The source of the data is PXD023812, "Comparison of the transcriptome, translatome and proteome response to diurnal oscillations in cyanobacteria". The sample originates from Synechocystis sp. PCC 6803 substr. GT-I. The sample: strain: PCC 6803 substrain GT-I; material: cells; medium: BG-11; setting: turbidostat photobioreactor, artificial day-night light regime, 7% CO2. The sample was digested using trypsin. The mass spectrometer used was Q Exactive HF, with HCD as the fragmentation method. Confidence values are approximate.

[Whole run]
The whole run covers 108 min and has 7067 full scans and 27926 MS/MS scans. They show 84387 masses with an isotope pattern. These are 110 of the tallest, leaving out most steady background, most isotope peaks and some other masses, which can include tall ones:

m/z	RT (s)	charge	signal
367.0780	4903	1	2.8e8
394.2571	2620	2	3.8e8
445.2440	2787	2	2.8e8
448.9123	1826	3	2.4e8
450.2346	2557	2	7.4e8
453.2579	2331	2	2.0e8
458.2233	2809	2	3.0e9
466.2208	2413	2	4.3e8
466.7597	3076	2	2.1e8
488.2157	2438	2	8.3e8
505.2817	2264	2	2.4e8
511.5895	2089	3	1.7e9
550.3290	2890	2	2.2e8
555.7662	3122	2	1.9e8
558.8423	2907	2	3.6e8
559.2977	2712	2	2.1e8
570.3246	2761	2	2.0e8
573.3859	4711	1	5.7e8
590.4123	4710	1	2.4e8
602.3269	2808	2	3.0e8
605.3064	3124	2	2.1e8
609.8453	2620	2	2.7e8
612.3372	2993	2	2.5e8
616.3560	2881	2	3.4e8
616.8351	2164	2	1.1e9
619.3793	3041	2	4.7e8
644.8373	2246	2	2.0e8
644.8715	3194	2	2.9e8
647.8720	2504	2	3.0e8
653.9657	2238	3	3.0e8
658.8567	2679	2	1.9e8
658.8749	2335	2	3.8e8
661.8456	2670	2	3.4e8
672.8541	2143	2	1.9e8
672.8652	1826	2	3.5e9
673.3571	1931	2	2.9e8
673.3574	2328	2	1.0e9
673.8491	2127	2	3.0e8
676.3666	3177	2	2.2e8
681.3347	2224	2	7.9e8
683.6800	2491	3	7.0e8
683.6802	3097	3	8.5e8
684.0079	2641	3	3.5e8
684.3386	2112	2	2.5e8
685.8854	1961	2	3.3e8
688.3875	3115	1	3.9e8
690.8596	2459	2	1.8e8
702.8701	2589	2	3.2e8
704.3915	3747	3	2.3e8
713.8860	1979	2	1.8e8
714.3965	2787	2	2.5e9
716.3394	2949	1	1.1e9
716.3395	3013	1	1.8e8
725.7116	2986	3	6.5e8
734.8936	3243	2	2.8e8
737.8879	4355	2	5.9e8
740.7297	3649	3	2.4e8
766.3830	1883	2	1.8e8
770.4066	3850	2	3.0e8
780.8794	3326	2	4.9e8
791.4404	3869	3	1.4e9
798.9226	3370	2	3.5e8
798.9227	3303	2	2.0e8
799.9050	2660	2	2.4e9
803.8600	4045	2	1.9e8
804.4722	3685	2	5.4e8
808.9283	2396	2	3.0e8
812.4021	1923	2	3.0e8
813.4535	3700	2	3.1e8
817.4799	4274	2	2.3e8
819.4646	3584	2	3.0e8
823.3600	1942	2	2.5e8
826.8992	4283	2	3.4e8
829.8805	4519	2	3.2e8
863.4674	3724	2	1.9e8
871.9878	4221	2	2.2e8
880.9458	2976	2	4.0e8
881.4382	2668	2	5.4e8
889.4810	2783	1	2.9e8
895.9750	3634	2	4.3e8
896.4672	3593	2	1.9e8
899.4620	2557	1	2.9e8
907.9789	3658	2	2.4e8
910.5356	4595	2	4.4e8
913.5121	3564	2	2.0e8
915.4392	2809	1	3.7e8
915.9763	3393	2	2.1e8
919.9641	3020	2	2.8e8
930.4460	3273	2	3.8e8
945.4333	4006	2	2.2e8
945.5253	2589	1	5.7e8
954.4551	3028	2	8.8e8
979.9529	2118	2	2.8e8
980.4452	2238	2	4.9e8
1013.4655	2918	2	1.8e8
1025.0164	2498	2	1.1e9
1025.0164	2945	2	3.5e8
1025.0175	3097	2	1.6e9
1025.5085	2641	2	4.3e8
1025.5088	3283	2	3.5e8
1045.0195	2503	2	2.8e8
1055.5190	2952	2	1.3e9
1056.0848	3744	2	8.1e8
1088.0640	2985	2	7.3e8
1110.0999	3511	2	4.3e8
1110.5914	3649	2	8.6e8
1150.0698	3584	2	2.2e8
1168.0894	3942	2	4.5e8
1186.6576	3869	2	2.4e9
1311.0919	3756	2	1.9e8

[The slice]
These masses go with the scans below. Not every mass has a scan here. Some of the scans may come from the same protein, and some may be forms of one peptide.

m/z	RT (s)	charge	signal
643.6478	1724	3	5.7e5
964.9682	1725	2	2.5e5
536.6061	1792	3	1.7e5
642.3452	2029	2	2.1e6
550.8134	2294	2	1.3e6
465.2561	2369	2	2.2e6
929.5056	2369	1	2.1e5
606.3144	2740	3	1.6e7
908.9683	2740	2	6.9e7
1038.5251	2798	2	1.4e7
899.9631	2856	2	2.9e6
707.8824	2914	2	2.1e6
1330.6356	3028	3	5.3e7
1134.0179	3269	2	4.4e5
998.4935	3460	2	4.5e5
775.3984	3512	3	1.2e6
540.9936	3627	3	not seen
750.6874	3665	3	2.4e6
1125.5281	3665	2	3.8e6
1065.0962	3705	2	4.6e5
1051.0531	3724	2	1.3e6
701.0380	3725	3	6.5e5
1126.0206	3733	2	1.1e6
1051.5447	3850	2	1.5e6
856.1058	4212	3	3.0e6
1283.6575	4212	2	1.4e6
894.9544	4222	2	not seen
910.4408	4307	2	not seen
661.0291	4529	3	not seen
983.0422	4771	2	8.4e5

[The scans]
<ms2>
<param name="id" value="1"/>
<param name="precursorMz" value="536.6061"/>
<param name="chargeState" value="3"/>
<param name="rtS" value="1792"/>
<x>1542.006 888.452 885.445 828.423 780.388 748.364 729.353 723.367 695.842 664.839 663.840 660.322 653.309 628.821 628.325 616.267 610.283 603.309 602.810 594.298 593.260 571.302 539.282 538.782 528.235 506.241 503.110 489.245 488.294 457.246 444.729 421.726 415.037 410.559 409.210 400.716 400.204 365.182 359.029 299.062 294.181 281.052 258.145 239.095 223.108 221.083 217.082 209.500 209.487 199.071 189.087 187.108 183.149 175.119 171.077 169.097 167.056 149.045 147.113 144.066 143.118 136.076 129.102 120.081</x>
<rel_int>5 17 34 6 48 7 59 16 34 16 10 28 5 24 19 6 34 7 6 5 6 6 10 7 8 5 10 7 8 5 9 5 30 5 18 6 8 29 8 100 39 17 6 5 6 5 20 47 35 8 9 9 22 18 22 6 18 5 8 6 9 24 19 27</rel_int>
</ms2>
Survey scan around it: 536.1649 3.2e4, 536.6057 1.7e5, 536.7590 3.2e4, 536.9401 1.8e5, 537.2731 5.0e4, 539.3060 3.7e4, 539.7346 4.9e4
Peptide candidates: {"IQRTDDVGLNSDFK": 0.99}
Source protein: Anhydro-N-acetylmuramic acid kinase (anmK, P74706)
Explained peaks:
mz,ion
147.113,y1
294.181,y2
409.210,y3
610.283,y5
723.367,y6
780.388,y7
729.353,b6
365.182,b6²⁺
828.423,b7
885.445,b8
129.102,y1-H2O
593.260,y5-NH3
120.081,imm. F

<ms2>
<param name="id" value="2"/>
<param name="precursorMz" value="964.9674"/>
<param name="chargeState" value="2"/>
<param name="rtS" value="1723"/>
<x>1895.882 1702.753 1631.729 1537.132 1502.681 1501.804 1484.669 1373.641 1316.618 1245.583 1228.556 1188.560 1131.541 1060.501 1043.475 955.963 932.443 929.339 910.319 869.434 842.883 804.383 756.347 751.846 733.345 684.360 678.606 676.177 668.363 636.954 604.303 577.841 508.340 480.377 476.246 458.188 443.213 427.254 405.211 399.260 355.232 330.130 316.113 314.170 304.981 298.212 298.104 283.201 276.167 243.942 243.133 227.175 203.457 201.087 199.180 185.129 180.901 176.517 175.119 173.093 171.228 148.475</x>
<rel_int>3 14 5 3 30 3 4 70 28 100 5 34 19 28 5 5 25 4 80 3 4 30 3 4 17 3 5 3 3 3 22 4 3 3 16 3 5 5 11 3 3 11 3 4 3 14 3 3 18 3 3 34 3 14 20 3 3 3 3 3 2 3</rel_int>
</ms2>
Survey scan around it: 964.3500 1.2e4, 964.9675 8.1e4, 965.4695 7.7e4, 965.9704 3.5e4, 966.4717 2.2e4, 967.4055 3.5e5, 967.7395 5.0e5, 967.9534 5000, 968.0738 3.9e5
Peptide candidates: {"LLAEEGAGGAQQAEQAETR": 0.99}
Source protein: Sll0141 protein (sll0141, P74462)
Explained peaks:
mz,ion
175.119,y1
276.167,y2
405.211,y3
476.246,y4
604.303,y5
733.345,y6
804.383,y7
932.443,y8
1060.501,y9
1131.541,y10
1188.560,y11
1245.583,y12
1316.618,y13
1373.641,y14
1502.681,y15
751.846,y15²⁺
1631.729,y16
1702.753,y17
227.175,b2
298.212,b3
427.254,b4
684.360,b7
869.434,b10
1043.475,y9-NH3
1228.556,y12-NH3
1484.669,y15-H2O
842.883,y17-H2O²⁺
199.180,a2
399.260,a4
955.963,p-H2O²⁺
173.093,int. AE-CO
185.129,int. LA
201.087,int. AE
298.104,int. EEG-H2O
314.170,int. LAE
316.113,int. EEG
330.130,int. AEE
443.213,int. LAEE
458.188,int. EQAE

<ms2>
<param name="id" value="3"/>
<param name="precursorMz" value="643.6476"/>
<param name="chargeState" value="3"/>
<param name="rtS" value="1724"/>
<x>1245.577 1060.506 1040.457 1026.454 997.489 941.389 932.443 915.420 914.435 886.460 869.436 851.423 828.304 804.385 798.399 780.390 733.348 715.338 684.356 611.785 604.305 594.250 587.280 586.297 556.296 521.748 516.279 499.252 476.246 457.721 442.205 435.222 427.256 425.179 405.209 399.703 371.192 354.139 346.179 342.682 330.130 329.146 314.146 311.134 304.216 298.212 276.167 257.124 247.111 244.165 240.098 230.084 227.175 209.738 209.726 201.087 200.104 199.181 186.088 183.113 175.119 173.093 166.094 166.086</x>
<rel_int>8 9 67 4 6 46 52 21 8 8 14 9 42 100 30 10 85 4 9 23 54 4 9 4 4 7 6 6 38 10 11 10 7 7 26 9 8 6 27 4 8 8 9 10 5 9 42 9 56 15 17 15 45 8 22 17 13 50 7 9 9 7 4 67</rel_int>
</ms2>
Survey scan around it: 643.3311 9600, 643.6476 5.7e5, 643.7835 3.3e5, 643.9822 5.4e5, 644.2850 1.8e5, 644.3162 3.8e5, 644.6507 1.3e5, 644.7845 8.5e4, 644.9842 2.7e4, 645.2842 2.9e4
The same neutral mass as scan 2, at another charge and at about the same time. Recurring here: that scan's y3, y4, y5, y6, y7, y8, y9 and y12.
Peptide candidates: {"LLAEEGAGGAQQAEQAETR": 0.99}
Source protein: Sll0141 protein (sll0141, P74462)
Explained peaks:
mz,ion
175.119,y1
276.167,y2
405.209,y3
476.246,y4
604.305,y5
733.348,y6
804.385,y7
932.443,y8
1060.506,y9
1245.577,y12
227.175,b2
298.212,b3
427.256,b4
556.296,b5
684.356,b7
798.399,b9
869.436,b10
997.489,b11
586.297,y5-H2O
587.280,y5-NH3
715.338,y6-H2O
914.435,y8-H2O
915.420,y8-NH3
457.721,y8-H2O²⁺
521.748,y9-H2O²⁺
780.390,b9-H2O
851.423,b10-H2O
199.181,a2
173.093,int. AE-CO
186.088,int. GAG
200.104,int. AQ
201.087,int. AE
257.124,int. QQ
311.134,int. QAE-H2O
314.146,int. GGAQ
329.146,int. QAE
330.130,int. AEE

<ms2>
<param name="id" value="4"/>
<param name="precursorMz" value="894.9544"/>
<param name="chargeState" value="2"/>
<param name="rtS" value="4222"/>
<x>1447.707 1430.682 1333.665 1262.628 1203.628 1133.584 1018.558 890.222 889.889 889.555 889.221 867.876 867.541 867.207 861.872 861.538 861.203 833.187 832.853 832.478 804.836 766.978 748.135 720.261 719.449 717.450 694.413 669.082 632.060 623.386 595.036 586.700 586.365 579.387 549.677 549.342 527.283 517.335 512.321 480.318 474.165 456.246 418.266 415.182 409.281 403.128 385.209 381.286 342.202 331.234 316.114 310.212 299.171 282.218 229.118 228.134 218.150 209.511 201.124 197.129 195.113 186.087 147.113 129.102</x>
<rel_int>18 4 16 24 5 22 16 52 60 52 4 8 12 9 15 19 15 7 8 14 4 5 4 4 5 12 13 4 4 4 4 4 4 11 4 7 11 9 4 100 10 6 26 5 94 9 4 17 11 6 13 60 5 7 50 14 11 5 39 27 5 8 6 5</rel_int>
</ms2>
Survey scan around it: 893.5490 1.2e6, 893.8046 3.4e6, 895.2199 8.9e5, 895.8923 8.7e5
Peptide candidates: {"DLLNAEDWDSLVSLAK": 0.99}
Source protein: Methionine synthase (metH, Q55786)
Explained peaks:
mz,ion
147.113,y1
218.150,y2
331.234,y3
418.266,y4
517.335,y5
717.450,y7
832.478,y8
1018.558,y9
1133.584,y10
1262.628,y11
1333.665,y12
1447.707,y13
229.118,b2
342.202,b3
456.246,b4
527.283,b5
129.102,y1-H2O
1430.682,y13-NH3
201.124,a2
299.171,int. LNA
316.114,int. AED

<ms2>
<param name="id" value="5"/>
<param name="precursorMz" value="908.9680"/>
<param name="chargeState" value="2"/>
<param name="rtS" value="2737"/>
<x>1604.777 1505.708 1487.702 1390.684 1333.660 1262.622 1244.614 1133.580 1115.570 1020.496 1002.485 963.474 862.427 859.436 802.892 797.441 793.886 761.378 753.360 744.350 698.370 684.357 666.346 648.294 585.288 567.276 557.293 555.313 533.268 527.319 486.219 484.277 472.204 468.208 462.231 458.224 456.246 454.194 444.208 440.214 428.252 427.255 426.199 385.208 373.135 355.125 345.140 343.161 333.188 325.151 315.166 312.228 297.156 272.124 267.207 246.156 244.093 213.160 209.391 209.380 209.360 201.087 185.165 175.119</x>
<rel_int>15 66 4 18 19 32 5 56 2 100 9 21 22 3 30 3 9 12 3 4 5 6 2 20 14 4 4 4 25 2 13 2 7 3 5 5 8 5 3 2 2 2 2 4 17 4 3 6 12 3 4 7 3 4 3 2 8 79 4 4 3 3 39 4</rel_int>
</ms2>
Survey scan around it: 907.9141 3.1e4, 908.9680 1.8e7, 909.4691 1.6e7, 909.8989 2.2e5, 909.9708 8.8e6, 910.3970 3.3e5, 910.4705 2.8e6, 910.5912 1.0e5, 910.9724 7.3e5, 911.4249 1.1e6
Peptide candidates: {"VLVN[Deamidated]GAELGTTIDAESAR": 0.99}
Source protein: ATP synthase epsilon chain (atpC, P26533)
Explained peaks:
mz,ion
175.119,y1
246.156,y2
333.188,y3
462.231,y4
533.268,y5
648.294,y6
761.378,y7
862.427,y8
963.474,y9
1020.496,y10
1133.580,y11
1262.622,y12
1333.660,y13
1390.684,y14
1505.708,y15
753.360,y15²⁺
1604.777,y16
802.892,y16²⁺
859.436,y17²⁺
213.160,b2
312.228,b3
427.255,b4
484.277,b5
555.313,b6
684.357,b7
797.441,b8
744.350,y7-NH3
1002.485,y10-H2O
1115.570,y11-H2O
1244.614,y12-H2O
1487.702,y15-H2O
793.886,y16-H2O²⁺
666.346,b7-H2O
185.165,a2
527.319,a6
201.087,int. AE
244.093,int. N[Deamidated]GA
272.124,int. VN[Deamidated]G
343.161,int. VN[Deamidated]GA
373.135,int. N[Deamidated]GAE
385.208,int. LVN[Deamidated]G

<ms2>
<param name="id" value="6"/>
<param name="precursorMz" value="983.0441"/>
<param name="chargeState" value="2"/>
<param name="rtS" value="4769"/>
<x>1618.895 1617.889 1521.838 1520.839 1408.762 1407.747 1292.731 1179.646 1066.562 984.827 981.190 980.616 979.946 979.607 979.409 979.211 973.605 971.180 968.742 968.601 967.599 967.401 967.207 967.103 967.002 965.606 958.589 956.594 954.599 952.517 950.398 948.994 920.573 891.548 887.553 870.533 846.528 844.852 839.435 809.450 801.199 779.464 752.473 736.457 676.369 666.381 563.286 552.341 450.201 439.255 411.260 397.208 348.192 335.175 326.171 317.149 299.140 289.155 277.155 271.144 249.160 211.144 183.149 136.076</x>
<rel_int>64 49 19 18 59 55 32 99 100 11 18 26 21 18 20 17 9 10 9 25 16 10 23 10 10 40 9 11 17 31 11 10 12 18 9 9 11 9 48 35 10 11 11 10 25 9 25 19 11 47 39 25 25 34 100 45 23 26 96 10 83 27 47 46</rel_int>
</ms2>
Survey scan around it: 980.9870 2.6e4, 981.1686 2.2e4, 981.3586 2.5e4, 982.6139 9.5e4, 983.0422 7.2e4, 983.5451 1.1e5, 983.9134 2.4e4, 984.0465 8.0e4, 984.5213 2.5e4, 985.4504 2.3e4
Peptide candidates: {"LYAPLDIINIYLLDGMK": 0.99}
Source protein: Methionine synthase (metH, Q55786)
Explained peaks:
mz,ion
335.175,y3
450.201,y4
563.286,y5
676.369,y6
839.435,y7
952.517,y8
1066.562,y9
1179.646,y10
1292.731,y11
1407.747,y12
1520.839,y13
1617.889,y14
809.450,y14²⁺
277.155,b2
348.192,b3
249.160,a2
183.149,int. PL-CO
211.144,int. PL
326.171,int. PLD
397.208,int. APLD
439.255,int. PLDI
552.341,int. PLDII
666.381,int. PLDIIN
136.076,imm. Y
1408.762,y12 M+1
1521.838,y13 M+1
1618.895,y14 M+1

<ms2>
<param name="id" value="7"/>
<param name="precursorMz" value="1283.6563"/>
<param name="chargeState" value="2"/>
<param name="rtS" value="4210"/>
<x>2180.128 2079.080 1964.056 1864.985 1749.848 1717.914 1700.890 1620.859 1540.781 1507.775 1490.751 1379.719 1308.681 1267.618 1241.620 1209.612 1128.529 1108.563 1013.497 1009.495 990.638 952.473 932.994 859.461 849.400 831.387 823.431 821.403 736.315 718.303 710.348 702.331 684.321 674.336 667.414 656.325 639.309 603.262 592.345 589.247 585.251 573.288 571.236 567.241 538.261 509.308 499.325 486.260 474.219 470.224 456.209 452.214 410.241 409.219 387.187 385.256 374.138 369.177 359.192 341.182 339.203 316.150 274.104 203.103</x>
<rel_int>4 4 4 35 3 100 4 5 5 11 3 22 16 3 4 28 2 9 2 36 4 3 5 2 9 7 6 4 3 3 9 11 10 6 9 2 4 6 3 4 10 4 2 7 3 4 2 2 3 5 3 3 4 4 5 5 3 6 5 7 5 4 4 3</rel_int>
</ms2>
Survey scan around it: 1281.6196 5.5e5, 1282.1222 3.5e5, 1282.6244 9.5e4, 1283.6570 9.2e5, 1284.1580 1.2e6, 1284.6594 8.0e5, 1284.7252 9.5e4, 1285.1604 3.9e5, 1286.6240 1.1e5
Peptide candidates: {"ESGITDVFPLQAVTVGEIATEYAR": 0.99}
Source protein: Methionine synthase (metH, Q55786)
Explained peaks:
mz,ion
409.219,y3
538.261,y4
639.309,y5
710.348,y6
823.431,y7
952.473,y8
1009.495,y9
1108.563,y10
1209.612,y11
1308.681,y12
1379.719,y13
1507.775,y14
1620.859,y15
1717.914,y16
859.461,y16²⁺
1864.985,y17
932.994,y17²⁺
1964.056,y18
2079.080,y19
2180.128,y20
274.104,b3
387.187,b4
603.262,b6
702.331,b7
849.400,b8
1490.751,y14-NH3
1700.890,y16-NH3
369.177,b4-H2O
470.224,b5-H2O
585.251,b6-H2O
684.321,b7-H2O
831.387,b8-H2O
1540.781,b15-NH3
359.192,a4
674.336,a7
821.403,a8
316.150,int. TDV
339.203,int. PLQ
410.241,int. PLQA
509.308,int. PLQAV

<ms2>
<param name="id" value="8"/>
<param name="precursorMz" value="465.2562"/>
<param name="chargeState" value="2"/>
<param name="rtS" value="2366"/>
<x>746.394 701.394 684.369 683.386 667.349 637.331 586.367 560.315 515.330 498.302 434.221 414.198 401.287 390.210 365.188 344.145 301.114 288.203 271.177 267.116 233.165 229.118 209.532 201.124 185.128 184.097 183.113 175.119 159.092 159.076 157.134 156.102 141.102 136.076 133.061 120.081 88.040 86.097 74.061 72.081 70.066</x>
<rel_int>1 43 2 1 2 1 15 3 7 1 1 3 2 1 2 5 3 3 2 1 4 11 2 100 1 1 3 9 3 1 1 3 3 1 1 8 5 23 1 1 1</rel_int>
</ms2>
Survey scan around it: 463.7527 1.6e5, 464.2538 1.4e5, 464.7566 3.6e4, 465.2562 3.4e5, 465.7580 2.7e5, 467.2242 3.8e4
Peptide candidates: {"DIDANLIR": 0.99}
Source protein: Uracil phosphoribosyltransferase (upp, P72753)
Explained peaks:
mz,ion
175.119,y1
288.203,y2
401.287,y3
515.330,y4
586.367,y5
701.394,y6
229.118,b2
344.145,b3
271.177,y2-NH3
498.302,y4-NH3
683.386,y6-H2O
684.369,y6-NH3
88.040,a1
201.124,a2
301.114,int. DAN
414.198,int. IDAN
86.097,imm. L/I

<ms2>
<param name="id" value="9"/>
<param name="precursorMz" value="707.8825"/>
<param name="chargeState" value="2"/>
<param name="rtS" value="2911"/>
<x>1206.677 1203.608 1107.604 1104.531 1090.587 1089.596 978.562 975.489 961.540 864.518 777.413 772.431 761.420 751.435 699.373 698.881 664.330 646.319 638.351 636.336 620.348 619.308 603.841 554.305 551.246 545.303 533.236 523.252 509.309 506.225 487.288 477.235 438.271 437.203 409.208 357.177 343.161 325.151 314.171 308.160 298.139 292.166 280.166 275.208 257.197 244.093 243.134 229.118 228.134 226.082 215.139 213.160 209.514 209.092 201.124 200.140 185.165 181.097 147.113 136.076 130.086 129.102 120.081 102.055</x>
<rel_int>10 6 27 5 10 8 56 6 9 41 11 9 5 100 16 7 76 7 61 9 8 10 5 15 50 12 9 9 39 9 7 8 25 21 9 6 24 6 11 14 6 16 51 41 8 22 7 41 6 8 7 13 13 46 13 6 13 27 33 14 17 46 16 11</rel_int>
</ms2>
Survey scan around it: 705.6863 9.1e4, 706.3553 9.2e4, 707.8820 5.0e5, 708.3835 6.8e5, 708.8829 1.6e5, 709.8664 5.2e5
Peptide candidates: {"[Gln->pyro-Glu]-QPVENIIEAYKK": 0.99}
Source protein: Methionine synthase (metH, Q55786)
Explained peaks:
mz,ion
147.113,y1
275.208,y2
438.271,y3
509.309,y4
638.351,y5
751.435,y6
864.518,y7
978.562,y8
1107.604,y9
554.305,y9²⁺
1206.677,y10
603.841,y10²⁺
209.092,b2
308.160,b3
437.203,b4
551.246,b5
664.330,b6
777.413,b7
129.102,y1-H2O
130.086,y1-NH3
257.197,y2-H2O
961.540,y8-NH3
1089.596,y9-H2O
1090.587,y9-NH3
545.303,y9-H2O²⁺
533.236,b5-H2O
646.319,b6-H2O
181.097,a2
280.166,a3
409.208,a4
523.252,a5
636.336,a6
698.881,p-H2O²⁺
699.373,p-NH3²⁺
200.140,int. NI-CO
201.124,int. VE-CO
215.139,int. IE-CO
226.082,int. EN-H2O
228.134,int. NI
229.118,int. VE
243.134,int. IE
244.093,int. EN
292.166,int. YK
314.171,int. IEA
325.151,int. VEN-H2O
343.161,int. VEN
357.177,int. ENI
477.235,int. IEAY
102.055,imm. E
136.076,imm. Y

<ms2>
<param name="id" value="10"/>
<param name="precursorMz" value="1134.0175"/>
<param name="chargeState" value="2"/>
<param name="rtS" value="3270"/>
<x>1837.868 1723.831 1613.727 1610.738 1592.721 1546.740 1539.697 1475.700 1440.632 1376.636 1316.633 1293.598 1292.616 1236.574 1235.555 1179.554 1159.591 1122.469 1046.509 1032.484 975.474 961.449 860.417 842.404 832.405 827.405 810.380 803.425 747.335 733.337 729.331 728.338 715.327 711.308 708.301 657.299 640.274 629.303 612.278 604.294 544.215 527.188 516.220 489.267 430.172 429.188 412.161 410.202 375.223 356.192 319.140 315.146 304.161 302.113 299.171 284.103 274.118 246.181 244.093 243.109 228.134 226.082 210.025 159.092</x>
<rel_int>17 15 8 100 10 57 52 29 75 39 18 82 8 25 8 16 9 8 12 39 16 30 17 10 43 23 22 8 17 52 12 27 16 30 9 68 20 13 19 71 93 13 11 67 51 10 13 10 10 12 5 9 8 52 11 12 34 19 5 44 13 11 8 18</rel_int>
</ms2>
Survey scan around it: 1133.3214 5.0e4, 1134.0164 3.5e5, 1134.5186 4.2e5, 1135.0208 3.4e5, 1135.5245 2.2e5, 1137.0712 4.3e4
Peptide candidates: {"DWQNIAVM[Oxidation]GGFAEVEN[Deamidated]NEVK": 0.95}
Source protein: ATP synthase epsilon chain (atpC, P26533)
Explained peaks:
mz,ion
246.181,y2
375.223,y3
489.267,y4
604.294,y5
733.337,y6
832.405,y7
961.449,y8
1032.484,y9
1179.554,y10
1236.574,y11
1293.598,y12
1440.632,y13
1539.697,y14
1610.738,y15
1723.831,y16
1837.868,y17
302.113,b2
430.172,b3
544.215,b4
657.299,b5
728.338,b6
827.405,b7
1235.555,b11
715.327,y6-H2O
1376.636,y13-CH4SO
1475.700,y14-CH4SO
1546.740,y15-CH4SO
1592.721,y15-H2O
284.103,b2-H2O
412.161,b3-H2O
527.188,b4-NH3
640.274,b5-NH3
711.308,b6-NH3
810.380,b7-NH3
274.118,a2
516.220,a4
629.303,a5
226.082,int. NE-H2O
228.134,int. NI
243.109,int. QN
244.093,int. NE
299.171,int. NIA
315.146,int. WQ
356.192,int. QNI
429.188,int. WQN
159.092,imm. W

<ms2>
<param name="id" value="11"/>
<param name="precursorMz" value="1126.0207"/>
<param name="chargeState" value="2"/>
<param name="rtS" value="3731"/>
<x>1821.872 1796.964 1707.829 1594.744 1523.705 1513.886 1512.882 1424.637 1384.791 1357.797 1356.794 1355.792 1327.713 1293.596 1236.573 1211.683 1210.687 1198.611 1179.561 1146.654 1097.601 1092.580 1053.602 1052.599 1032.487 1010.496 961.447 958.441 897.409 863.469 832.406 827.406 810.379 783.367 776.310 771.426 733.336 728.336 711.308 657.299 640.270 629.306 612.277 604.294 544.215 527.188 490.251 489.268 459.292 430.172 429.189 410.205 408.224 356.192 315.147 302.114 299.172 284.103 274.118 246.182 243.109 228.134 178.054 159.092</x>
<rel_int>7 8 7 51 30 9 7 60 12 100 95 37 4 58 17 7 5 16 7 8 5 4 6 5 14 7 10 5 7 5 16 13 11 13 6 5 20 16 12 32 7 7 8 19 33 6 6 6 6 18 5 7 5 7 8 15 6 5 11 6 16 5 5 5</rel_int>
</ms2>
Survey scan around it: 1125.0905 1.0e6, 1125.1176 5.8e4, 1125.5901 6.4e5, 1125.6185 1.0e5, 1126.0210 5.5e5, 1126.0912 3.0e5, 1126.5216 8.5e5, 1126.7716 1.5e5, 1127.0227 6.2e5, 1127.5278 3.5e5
Against scan 10, the neutral mass is about 15.99 Da lighter. Recurring here: that scan's y5, y6, y7, y8, y9, y10, y11 and y12. Shifted by that mass: that scan's y13 to 1424.637, y14 to 1523.705, y15 to 1594.744, y16 to 1707.829, y17 to 1821.872.
Peptide candidates: {"DWQNIAVMGGFAEVEN[Deamidated]NEVK": 0.55, "DWQNIAVMGGFAEVENN[Deamidated]EVK": 0.40}
Localization is not certain.
Source protein: ATP synthase epsilon chain (atpC, P26533)
Explained peaks, assuming the first:
mz,ion
246.182,y2
489.268,y4
604.294,y5
733.336,y6
832.406,y7
961.447,y8
1032.487,y9
1179.561,y10
1236.573,y11
1293.596,y12
1424.637,y13
1523.705,y14
1594.744,y15
1707.829,y16
1821.872,y17
302.114,b2
430.172,b3
544.215,b4
657.299,b5
728.336,b6
827.406,b7
958.441,b8
284.103,b2-H2O
527.188,b4-NH3
640.270,b5-NH3
711.308,b6-NH3
810.379,b7-NH3
274.118,a2
629.306,a5
228.134,int. NI
243.109,int. QN
299.172,int. NIA
315.147,int. WQ
356.192,int. QNI
429.189,int. WQN
159.092,imm. W

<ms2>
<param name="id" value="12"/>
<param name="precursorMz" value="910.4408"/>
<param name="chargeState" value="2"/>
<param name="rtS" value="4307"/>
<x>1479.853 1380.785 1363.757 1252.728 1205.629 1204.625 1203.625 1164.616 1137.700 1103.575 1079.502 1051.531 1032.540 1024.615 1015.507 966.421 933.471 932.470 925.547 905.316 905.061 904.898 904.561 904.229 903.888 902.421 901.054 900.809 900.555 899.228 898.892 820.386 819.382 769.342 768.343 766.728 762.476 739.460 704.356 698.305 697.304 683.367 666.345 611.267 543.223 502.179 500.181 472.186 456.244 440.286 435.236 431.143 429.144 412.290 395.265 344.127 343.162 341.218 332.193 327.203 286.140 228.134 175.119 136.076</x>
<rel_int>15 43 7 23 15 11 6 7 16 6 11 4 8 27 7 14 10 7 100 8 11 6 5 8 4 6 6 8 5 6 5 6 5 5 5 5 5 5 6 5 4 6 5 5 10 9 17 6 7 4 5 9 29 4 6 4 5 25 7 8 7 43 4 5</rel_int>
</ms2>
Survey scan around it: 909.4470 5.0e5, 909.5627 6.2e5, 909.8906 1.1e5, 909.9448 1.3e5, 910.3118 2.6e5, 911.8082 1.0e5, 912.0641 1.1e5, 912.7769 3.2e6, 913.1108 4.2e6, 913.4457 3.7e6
Peptide candidates: {"GLDLDNLIEEIESM[Oxidation]GR": 0.90}
Source protein: Slr1203 protein (slr1203, P73353)
Explained peaks:
mz,ion
175.119,y1
966.421,y8
1079.502,y9
286.140,b3
819.382,y7-H2O
902.421,y8-CH4SO
1015.507,y9-CH4SO
611.267,b6-NH3

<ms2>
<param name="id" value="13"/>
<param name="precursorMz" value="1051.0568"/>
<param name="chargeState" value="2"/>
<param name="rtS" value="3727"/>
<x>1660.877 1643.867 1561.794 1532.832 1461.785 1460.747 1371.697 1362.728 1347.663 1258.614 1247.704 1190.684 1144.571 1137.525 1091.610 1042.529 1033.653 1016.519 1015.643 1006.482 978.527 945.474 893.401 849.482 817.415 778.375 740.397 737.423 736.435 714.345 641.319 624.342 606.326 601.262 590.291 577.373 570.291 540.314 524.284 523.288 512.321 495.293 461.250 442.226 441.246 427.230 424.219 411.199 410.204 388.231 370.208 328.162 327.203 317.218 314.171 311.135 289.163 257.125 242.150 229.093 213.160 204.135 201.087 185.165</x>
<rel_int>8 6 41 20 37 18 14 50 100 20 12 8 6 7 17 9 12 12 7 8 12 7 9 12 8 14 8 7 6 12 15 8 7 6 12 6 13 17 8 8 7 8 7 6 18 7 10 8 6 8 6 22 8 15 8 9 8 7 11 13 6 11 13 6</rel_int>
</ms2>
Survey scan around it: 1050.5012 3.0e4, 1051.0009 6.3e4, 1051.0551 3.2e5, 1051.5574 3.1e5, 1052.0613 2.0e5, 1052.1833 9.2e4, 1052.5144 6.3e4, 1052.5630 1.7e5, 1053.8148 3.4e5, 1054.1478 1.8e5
Peptide candidates: {"LVNNVTLPLMLDSTEWQK": 0.99}
Source protein: Methionine synthase (metH, Q55786)
Explained peaks:
mz,ion
461.250,y3
590.291,y4
778.375,y6
893.401,y7
1006.482,y8
1137.525,y9
1347.663,y11
1460.747,y12
1561.794,y13
1660.877,y14
213.160,b2
327.203,b3
441.246,b4
540.314,b5
424.219,b4-NH3
523.288,b5-NH3
624.342,b6-NH3
736.435,b7-H2O
737.423,b7-NH3
185.165,a2
512.321,a5
229.093,int. NN
328.162,int. VNN
427.230,int. VNNV

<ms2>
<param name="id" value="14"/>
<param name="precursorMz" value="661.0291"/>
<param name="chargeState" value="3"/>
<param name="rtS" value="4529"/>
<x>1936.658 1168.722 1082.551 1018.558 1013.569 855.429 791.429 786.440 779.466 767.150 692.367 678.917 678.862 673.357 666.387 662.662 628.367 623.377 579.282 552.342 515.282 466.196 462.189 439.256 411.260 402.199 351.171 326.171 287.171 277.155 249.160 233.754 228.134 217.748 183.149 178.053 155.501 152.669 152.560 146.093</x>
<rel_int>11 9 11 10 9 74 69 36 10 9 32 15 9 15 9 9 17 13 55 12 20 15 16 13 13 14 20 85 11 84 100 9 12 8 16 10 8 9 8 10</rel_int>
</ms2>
Against scan 6, this peptide measures about 15.99 Da heavier. The peaks in common include scan 6's b2. Shifted by that mass: scan 6's y3 to 351.171, y4 to 466.196, y5 to 579.282, y6 to 692.367, y7 to 855.429.
Peptide candidates: {"LYAPLDIINIYLLDGM[Oxidation]K": 0.99}
Source protein: Methionine synthase (metH, Q55786)
Explained peaks:
mz,ion
351.171,y3
466.196,y4
579.282,y5
692.367,y6
855.429,y7
1082.551,y9
277.155,b2
673.357,b6
786.440,b7
1013.569,b9
287.171,y3-CH4SO
402.199,y4-CH4SO
515.282,y5-CH4SO
628.367,y6-CH4SO
791.429,y7-CH4SO
1018.558,y9-CH4SO
249.160,a2
228.134,int. IN
326.171,int. PLD
439.256,int. PLDI
552.342,int. PLDII
666.387,int. PLDIIN

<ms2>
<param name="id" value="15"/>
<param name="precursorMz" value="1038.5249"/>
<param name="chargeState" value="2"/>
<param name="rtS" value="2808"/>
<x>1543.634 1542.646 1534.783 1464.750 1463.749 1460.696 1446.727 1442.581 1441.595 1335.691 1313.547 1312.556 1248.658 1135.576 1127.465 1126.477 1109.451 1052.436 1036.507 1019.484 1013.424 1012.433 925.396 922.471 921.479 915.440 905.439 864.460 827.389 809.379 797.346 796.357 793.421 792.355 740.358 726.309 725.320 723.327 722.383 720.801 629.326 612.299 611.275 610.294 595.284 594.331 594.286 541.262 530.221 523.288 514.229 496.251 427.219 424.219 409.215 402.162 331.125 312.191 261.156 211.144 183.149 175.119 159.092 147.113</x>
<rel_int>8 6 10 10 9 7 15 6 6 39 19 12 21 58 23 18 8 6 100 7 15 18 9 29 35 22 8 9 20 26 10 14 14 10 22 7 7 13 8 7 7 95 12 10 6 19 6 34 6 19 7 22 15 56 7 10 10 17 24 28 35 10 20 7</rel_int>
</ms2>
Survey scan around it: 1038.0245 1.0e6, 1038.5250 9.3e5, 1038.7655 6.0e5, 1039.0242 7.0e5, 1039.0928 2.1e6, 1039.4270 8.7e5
Peptide candidates: {"EGAQILDVN[Deamidated]VDYVGRDGVR": 0.40, "EGAQILDVNVDYVGRDGVR with an M+1 precursor": 0.05}
Deamidation and a 13C precursor both add about 1 Da.
Source protein: Methionine synthase (metH, Q55786), if the peptide is right
Explained peaks, assuming the first:
mz,ion
175.119,y1
921.479,y8
1036.507,y9
1135.576,y10
1019.484,y9-NH3
594.331,b6-H2O

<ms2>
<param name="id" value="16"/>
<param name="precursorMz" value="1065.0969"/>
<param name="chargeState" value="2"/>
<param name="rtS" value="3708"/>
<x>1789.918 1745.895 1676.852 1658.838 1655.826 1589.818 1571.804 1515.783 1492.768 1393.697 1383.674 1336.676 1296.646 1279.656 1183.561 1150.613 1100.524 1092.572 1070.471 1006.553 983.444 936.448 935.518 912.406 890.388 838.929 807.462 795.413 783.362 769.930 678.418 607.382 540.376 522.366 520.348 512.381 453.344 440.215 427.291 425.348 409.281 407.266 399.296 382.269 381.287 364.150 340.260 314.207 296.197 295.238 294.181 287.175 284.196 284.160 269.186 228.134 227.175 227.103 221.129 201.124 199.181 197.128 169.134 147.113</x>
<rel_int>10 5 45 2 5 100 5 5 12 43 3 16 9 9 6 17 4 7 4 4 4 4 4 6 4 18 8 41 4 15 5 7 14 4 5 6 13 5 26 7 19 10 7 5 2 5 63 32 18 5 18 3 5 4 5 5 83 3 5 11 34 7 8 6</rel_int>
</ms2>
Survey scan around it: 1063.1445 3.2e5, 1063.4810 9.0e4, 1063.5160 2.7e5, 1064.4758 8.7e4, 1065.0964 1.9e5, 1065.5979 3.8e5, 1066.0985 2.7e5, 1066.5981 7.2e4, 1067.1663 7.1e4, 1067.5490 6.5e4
Peptide candidates: {"LIILSPVGGESGAQEASLIFK": 0.99}
Source protein: Slr0981 protein (slr0981, P72883)
Explained peaks:
mz,ion
147.113,y1
294.181,y2
407.266,y3
520.348,y4
607.382,y5
678.418,y6
807.462,y7
935.518,y8
1006.553,y9
1150.613,y11
1279.656,y12
1336.676,y13
1393.697,y14
1492.768,y15
1589.818,y16
795.413,y16²⁺
1676.852,y17
838.929,y17²⁺
227.175,b2
340.260,b3
453.344,b4
540.376,b5
1571.804,y16-H2O
1658.838,y17-H2O
522.366,b5-H2O
199.181,a2
425.348,a4
512.381,a5
169.134,int. PV-CO
197.128,int. PV
201.124,int. LS
284.160,int. SPV
296.197,int. ILS-H2O
314.207,int. ILS
427.291,int. IILS
440.215,int. PVGGE

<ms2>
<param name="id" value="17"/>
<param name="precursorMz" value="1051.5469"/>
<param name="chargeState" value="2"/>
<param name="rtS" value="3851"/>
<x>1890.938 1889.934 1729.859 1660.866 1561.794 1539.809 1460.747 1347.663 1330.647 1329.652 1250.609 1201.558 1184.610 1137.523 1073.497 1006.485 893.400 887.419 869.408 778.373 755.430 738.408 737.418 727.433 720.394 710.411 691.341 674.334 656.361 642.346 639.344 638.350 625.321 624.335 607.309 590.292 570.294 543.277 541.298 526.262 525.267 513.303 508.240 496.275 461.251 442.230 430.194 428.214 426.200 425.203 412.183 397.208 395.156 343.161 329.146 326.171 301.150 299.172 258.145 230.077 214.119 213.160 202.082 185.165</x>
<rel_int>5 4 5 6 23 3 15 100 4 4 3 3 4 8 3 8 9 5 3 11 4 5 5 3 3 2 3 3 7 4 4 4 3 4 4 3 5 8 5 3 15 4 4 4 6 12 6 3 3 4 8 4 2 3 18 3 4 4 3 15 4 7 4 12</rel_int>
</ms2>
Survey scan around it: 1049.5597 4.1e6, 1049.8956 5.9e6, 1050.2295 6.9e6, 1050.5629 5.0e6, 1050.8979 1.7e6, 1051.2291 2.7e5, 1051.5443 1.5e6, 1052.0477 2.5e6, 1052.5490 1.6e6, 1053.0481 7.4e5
Relative to scan 13, this peptide measures about 0.98 Da heavier. Shared peaks include scan 13's y6, y7, y8, y9, y11, y12, y13 and y14. Moved by the same mass: that scan's b4 to 442.230, b5 to 541.298.
Peptide candidates: {"LVNN[Deamidated]VTLPLMLDSTEWQK": 0.60, "LVN[Deamidated]NVTLPLMLDSTEWQK": 0.40}
Localization is not certain.
Source protein: Methionine synthase (metH, Q55786)
Explained peaks, assuming the first:
mz,ion
461.251,y3
590.292,y4
691.341,y5
778.373,y6
893.400,y7
1006.485,y8
1137.523,y9
1250.609,y10
1347.663,y11
674.334,y11²⁺
1460.747,y12
1561.794,y13
1660.866,y14
1889.934,y16
213.160,b2
442.230,b4
541.298,b5
642.346,b6
755.430,b7
258.145,y2-NH3
1329.652,y11-H2O
1330.647,y11-NH3
425.203,b4-NH3
624.335,b6-H2O
625.321,b6-NH3
737.418,b7-H2O
738.408,b7-NH3
185.165,a2
513.303,a5
727.433,a7
202.082,int. NN[Deamidated]-CO
214.119,int. VN
230.077,int. NN[Deamidated]
329.146,int. VNN[Deamidated]
428.214,int. VNN[Deamidated]V
430.194,int. NN[Deamidated]VT
570.294,int. PLMLD
1890.938,y16 M+1

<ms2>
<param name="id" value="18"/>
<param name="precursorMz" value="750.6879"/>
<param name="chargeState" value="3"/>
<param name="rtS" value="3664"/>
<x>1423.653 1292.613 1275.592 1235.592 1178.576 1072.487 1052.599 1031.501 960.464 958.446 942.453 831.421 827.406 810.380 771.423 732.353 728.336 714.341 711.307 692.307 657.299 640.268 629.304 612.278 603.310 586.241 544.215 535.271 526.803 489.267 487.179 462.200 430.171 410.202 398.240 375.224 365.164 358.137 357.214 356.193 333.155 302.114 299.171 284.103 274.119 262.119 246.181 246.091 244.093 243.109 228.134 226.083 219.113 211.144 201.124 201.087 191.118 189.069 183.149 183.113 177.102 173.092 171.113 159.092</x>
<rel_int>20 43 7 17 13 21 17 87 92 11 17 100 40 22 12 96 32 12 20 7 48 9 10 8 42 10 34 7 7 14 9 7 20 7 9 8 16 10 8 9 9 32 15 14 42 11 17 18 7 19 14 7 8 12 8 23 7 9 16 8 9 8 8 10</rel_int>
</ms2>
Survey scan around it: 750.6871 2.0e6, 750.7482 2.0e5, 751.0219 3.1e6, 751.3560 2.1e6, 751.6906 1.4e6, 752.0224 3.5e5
Relative to scan 10, this peptide measures about 16.98 Da lighter. Shared peaks include that scan's b3, b4, b5, b6, b7, y2, y3 and y4. Shifted by that mass: scan 10's y13 to 1423.653.
Peptide candidates: {"DWQNIAVMGGFAEVENNEVK": 0.99}
Source protein: ATP synthase epsilon chain (atpC, P26533)
Explained peaks:
mz,ion
246.181,y2
375.224,y3
489.267,y4
603.310,y5
732.353,y6
831.421,y7
960.464,y8
1031.501,y9
1178.576,y10
1235.592,y11
1292.613,y12
1423.653,y13
302.114,b2
430.171,b3
544.215,b4
657.299,b5
728.336,b6
827.406,b7
958.446,b8
1072.487,b10
357.214,y3-H2O
714.341,y6-H2O
942.453,y8-H2O
1275.592,y12-NH3
284.103,b2-H2O
640.268,b5-NH3
711.307,b6-NH3
810.380,b7-NH3
274.119,a2
629.304,a5
171.113,int. AV
173.092,int. AE-CO
189.069,int. MG
191.118,int. FA-CO
201.087,int. AE
219.113,int. FA
226.083,int. EN-H2O
228.134,int. NI
243.109,int. QN
244.093,int. EN
246.091,int. MGG
262.119,int. GGF
299.171,int. NIA
333.155,int. GGFA
356.193,int. QNI
358.137,int. ENN
398.240,int. NIAV
487.179,int. ENNE
159.092,imm. W

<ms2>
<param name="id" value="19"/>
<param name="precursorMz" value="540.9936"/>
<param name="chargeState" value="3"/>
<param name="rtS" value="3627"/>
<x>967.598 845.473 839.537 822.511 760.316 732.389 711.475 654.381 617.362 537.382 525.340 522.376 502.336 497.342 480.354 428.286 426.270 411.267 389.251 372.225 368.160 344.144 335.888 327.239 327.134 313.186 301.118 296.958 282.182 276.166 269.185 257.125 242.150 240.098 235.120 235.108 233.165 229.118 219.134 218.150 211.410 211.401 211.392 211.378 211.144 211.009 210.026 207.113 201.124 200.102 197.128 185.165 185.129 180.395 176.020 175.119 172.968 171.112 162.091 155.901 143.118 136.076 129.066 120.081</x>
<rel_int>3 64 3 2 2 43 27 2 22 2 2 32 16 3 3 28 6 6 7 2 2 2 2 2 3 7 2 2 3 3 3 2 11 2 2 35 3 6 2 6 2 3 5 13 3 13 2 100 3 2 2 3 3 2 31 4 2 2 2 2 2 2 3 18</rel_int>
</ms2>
Peptide candidates: {"AGLALVEGAQGLLPLAK": 0.99}
Source protein: Uracil phosphoribosyltransferase (upp, P72753)
Explained peaks:
mz,ion
218.150,y2
428.286,y4
711.475,y7
839.537,y8
967.598,y10
129.066,b2
242.150,b3
313.186,b4
426.270,b5
525.340,b6
654.381,b7
201.124,y2-NH3
822.511,y8-NH3
497.342,a6

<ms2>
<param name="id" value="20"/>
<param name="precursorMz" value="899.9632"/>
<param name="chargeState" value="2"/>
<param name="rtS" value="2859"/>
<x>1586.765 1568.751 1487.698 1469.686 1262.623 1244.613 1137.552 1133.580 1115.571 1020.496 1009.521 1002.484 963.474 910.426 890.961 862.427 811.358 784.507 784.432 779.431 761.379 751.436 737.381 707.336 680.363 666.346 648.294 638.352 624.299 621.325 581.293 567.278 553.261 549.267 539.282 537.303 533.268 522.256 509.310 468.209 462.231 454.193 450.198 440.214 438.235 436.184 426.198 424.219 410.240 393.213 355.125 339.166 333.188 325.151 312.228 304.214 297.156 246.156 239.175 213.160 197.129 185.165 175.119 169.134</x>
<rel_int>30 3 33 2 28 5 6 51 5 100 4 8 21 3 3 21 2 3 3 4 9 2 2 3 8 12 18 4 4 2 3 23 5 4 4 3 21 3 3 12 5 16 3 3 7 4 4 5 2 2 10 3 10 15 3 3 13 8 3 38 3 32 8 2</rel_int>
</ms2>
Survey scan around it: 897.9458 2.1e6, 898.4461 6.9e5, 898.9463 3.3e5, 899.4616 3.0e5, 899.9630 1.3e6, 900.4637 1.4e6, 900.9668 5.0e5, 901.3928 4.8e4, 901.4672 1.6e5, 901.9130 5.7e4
Against scan 5, the neutral mass is about 18.01 Da lighter. The peaks in common include scan 5's y5, y6, y7, y8, y9, y10, y11 and y12. Moved by the same mass: scan 5's b6 to 537.303, b7 to 666.346, b8 to 779.431, y15 to 1487.698, y16 to 1586.765.
Peptide candidates: {"VLVN[Ammonia-loss]GAELGTTIDAESAR": 0.70}
Source protein: ATP synthase epsilon chain (atpC, P26533), if the peptide is right
Explained peaks:
mz,ion
175.119,y1
246.156,y2
333.188,y3
462.231,y4
533.268,y5
648.294,y6
761.379,y7
862.427,y8
963.474,y9
1020.496,y10
1133.580,y11
1262.623,y12
1487.698,y15
1586.765,y16
213.160,b2
312.228,b3
537.303,b6
666.346,b7
779.431,b8
1002.484,y10-H2O
1115.571,y11-H2O
1244.613,y12-H2O
1469.686,y15-H2O
1568.751,y16-H2O
185.165,a2
509.310,a6
638.352,a7
751.436,a8
890.961,p-H2O²⁺
325.151,int. VN[Ammonia-loss]GA
355.125,int. N[Ammonia-loss]GAE

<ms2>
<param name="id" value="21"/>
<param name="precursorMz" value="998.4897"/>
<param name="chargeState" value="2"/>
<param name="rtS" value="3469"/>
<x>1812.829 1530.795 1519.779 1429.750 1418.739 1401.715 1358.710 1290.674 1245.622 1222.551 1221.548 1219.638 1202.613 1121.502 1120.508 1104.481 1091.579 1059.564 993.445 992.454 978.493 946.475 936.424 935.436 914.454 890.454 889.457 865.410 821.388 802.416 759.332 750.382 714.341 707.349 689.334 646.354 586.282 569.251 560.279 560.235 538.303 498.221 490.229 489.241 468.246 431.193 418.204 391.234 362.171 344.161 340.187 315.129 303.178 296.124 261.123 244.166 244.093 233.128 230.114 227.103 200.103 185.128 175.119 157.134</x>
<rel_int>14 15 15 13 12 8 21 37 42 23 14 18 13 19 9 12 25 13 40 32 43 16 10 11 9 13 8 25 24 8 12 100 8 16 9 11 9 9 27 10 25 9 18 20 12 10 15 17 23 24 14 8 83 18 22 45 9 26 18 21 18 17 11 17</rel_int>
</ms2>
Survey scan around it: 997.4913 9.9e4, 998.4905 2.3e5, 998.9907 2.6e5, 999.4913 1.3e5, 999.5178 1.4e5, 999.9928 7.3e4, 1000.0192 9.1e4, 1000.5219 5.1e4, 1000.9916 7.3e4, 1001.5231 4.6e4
Peptide candidates: {"ESPYTQAQILDPDFFPK": 0.99}
Source protein: Slr1203 protein (slr1203, P73353)
Explained peaks:
mz,ion
244.166,y2
391.234,y3
538.303,y4
750.382,y6
865.410,y7
978.493,y8
1091.579,y9
1219.638,y10
1290.674,y11
1418.739,y12
1519.779,y13
890.454,y15²⁺
1202.613,y10-NH3
1401.715,y12-NH3
296.124,b3-H2O
560.235,b5-H2O
759.332,b7-H2O
344.161,int. PYT-H2O
362.171,int. PYT
490.229,int. PYTQ

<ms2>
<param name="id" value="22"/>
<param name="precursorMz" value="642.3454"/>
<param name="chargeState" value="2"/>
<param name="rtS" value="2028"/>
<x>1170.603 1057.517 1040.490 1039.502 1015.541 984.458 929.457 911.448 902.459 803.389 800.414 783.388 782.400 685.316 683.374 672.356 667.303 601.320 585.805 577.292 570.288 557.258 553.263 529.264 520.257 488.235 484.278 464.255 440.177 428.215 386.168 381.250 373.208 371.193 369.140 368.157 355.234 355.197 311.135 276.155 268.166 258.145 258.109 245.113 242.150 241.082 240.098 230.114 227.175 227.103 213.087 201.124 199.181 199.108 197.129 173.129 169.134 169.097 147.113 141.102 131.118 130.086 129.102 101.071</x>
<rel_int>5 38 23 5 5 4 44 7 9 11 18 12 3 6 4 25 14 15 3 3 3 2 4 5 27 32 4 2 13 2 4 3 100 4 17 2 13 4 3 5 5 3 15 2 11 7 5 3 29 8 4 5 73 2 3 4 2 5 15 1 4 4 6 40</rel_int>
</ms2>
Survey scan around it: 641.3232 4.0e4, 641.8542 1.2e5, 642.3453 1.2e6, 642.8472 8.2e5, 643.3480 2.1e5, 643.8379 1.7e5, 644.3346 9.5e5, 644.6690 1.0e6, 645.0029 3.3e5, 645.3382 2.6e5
Peptide candidates: {"LLQEQALDPEK": 0.99}
Source protein: Slr1076 protein (slr1076, P72911)
Explained peaks:
mz,ion
147.113,y1
276.155,y2
373.208,y3
488.235,y4
601.320,y5
672.356,y6
800.414,y7
929.457,y8
1057.517,y9
529.264,y9²⁺
1170.603,y10
585.805,y10²⁺
227.175,b2
355.234,b3
484.278,b4
683.374,b6
129.102,y1-H2O
130.086,y1-NH3
258.145,y2-H2O
355.197,y3-H2O
782.400,y7-H2O
783.388,y7-NH3
911.448,y8-H2O
1039.502,y9-H2O
1040.490,y9-NH3
520.257,y9-H2O²⁺
577.292,y10-NH3²⁺
199.181,a2
199.108,int. PE-CO
213.087,int. DP
227.103,int. PE
230.114,int. QE-CO
240.098,int. QE-H2O
242.150,int. LQ
258.109,int. QE
368.157,int. QEQ-H2O
371.193,int. LQE
386.168,int. QEQ
428.215,int. QALD
101.071,imm. Q

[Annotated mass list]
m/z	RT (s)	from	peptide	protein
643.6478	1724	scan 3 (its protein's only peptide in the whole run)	LLAEEGAGGAQQAEQAETR	Sll0141 protein (P74462) (rests on one peptide)
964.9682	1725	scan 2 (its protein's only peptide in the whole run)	LLAEEGAGGAQQAEQAETR	Sll0141 protein (P74462) (rests on one peptide)
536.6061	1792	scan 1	IQRTDDVGLNSDFK	anmK
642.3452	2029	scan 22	LLQEQALDPEK	Slr1076 protein (P72911)
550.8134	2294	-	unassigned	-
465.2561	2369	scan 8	DIDANLIR	upp
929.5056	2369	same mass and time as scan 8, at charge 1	DIDANLIR	upp
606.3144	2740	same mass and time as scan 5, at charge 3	VLVN[Deamidated]GAELGTTIDAESAR	atpC
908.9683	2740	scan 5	VLVN[Deamidated]GAELGTTIDAESAR	atpC
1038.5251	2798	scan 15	EGAQILDVN[Deamidated]VDYVGRDGVR (only a guess)	metH, if the peptide is right
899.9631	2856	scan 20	VLVN[Ammonia-loss]GAELGTTIDAESAR (uncertain)	atpC, if the peptide is right
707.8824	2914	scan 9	[Gln->pyro-Glu]-QPVENIIEAYKK	metH
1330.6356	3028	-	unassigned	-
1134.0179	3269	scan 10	DWQNIAVM[Oxidation]GGFAEVEN[Deamidated]NEVK	atpC
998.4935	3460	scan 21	ESPYTQAQILDPDFFPK	Slr1203 protein (P73353)
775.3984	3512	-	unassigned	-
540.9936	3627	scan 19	AGLALVEGAQGLLPLAK	upp
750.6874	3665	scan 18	DWQNIAVMGGFAEVENNEVK	atpC
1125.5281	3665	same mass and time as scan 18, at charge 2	DWQNIAVMGGFAEVENNEVK	atpC
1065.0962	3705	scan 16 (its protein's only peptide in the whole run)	LIILSPVGGESGAQEASLIFK	Slr0981 protein (P72883) (rests on one peptide)
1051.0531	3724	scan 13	LVNNVTLPLMLDSTEWQK	metH
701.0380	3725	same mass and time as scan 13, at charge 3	LVNNVTLPLMLDSTEWQK	metH
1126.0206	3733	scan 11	DWQNIAVMGGFAEVEN[Deamidated]NEVK (site uncertain)	atpC
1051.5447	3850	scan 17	LVNN[Deamidated]VTLPLMLDSTEWQK (site uncertain)	metH
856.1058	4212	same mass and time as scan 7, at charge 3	ESGITDVFPLQAVTVGEIATEYAR	metH
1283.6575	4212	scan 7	ESGITDVFPLQAVTVGEIATEYAR	metH
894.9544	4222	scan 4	DLLNAEDWDSLVSLAK	metH
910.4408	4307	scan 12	GLDLDNLIEEIESM[Oxidation]GR	Slr1203 protein (P73353)
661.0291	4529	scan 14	LYAPLDIINIYLLDGM[Oxidation]K	metH
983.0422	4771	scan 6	LYAPLDIINIYLLDGMK	metH

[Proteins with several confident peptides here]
- Scans 4, 6, 7, 9, 13, 14 and 17: 5 peptides of Methionine synthase (metH, Q55786). These scans cover residues 357-372, 404-421, 664-680, 762-773 and 1056-1079 of its 1195 residues. Scan 15 may belong here too.
- Scans 5, 10, 11 and 18: 2 peptides of ATP synthase epsilon chain (atpC, P26533). These scans cover residues 56-93 of its 136 residues. Scan 20 may belong here too.
- Scans 8 and 19: 2 peptides of Uracil phosphoribosyltransferase (upp, P72753). These scans cover residues 85-101 and 157-164 of its 216 residues.
- Scans 12 and 21: 2 peptides of Slr1203 protein (slr1203, P73353). These scans cover residues 27-42 and 127-143 of its 145 residues.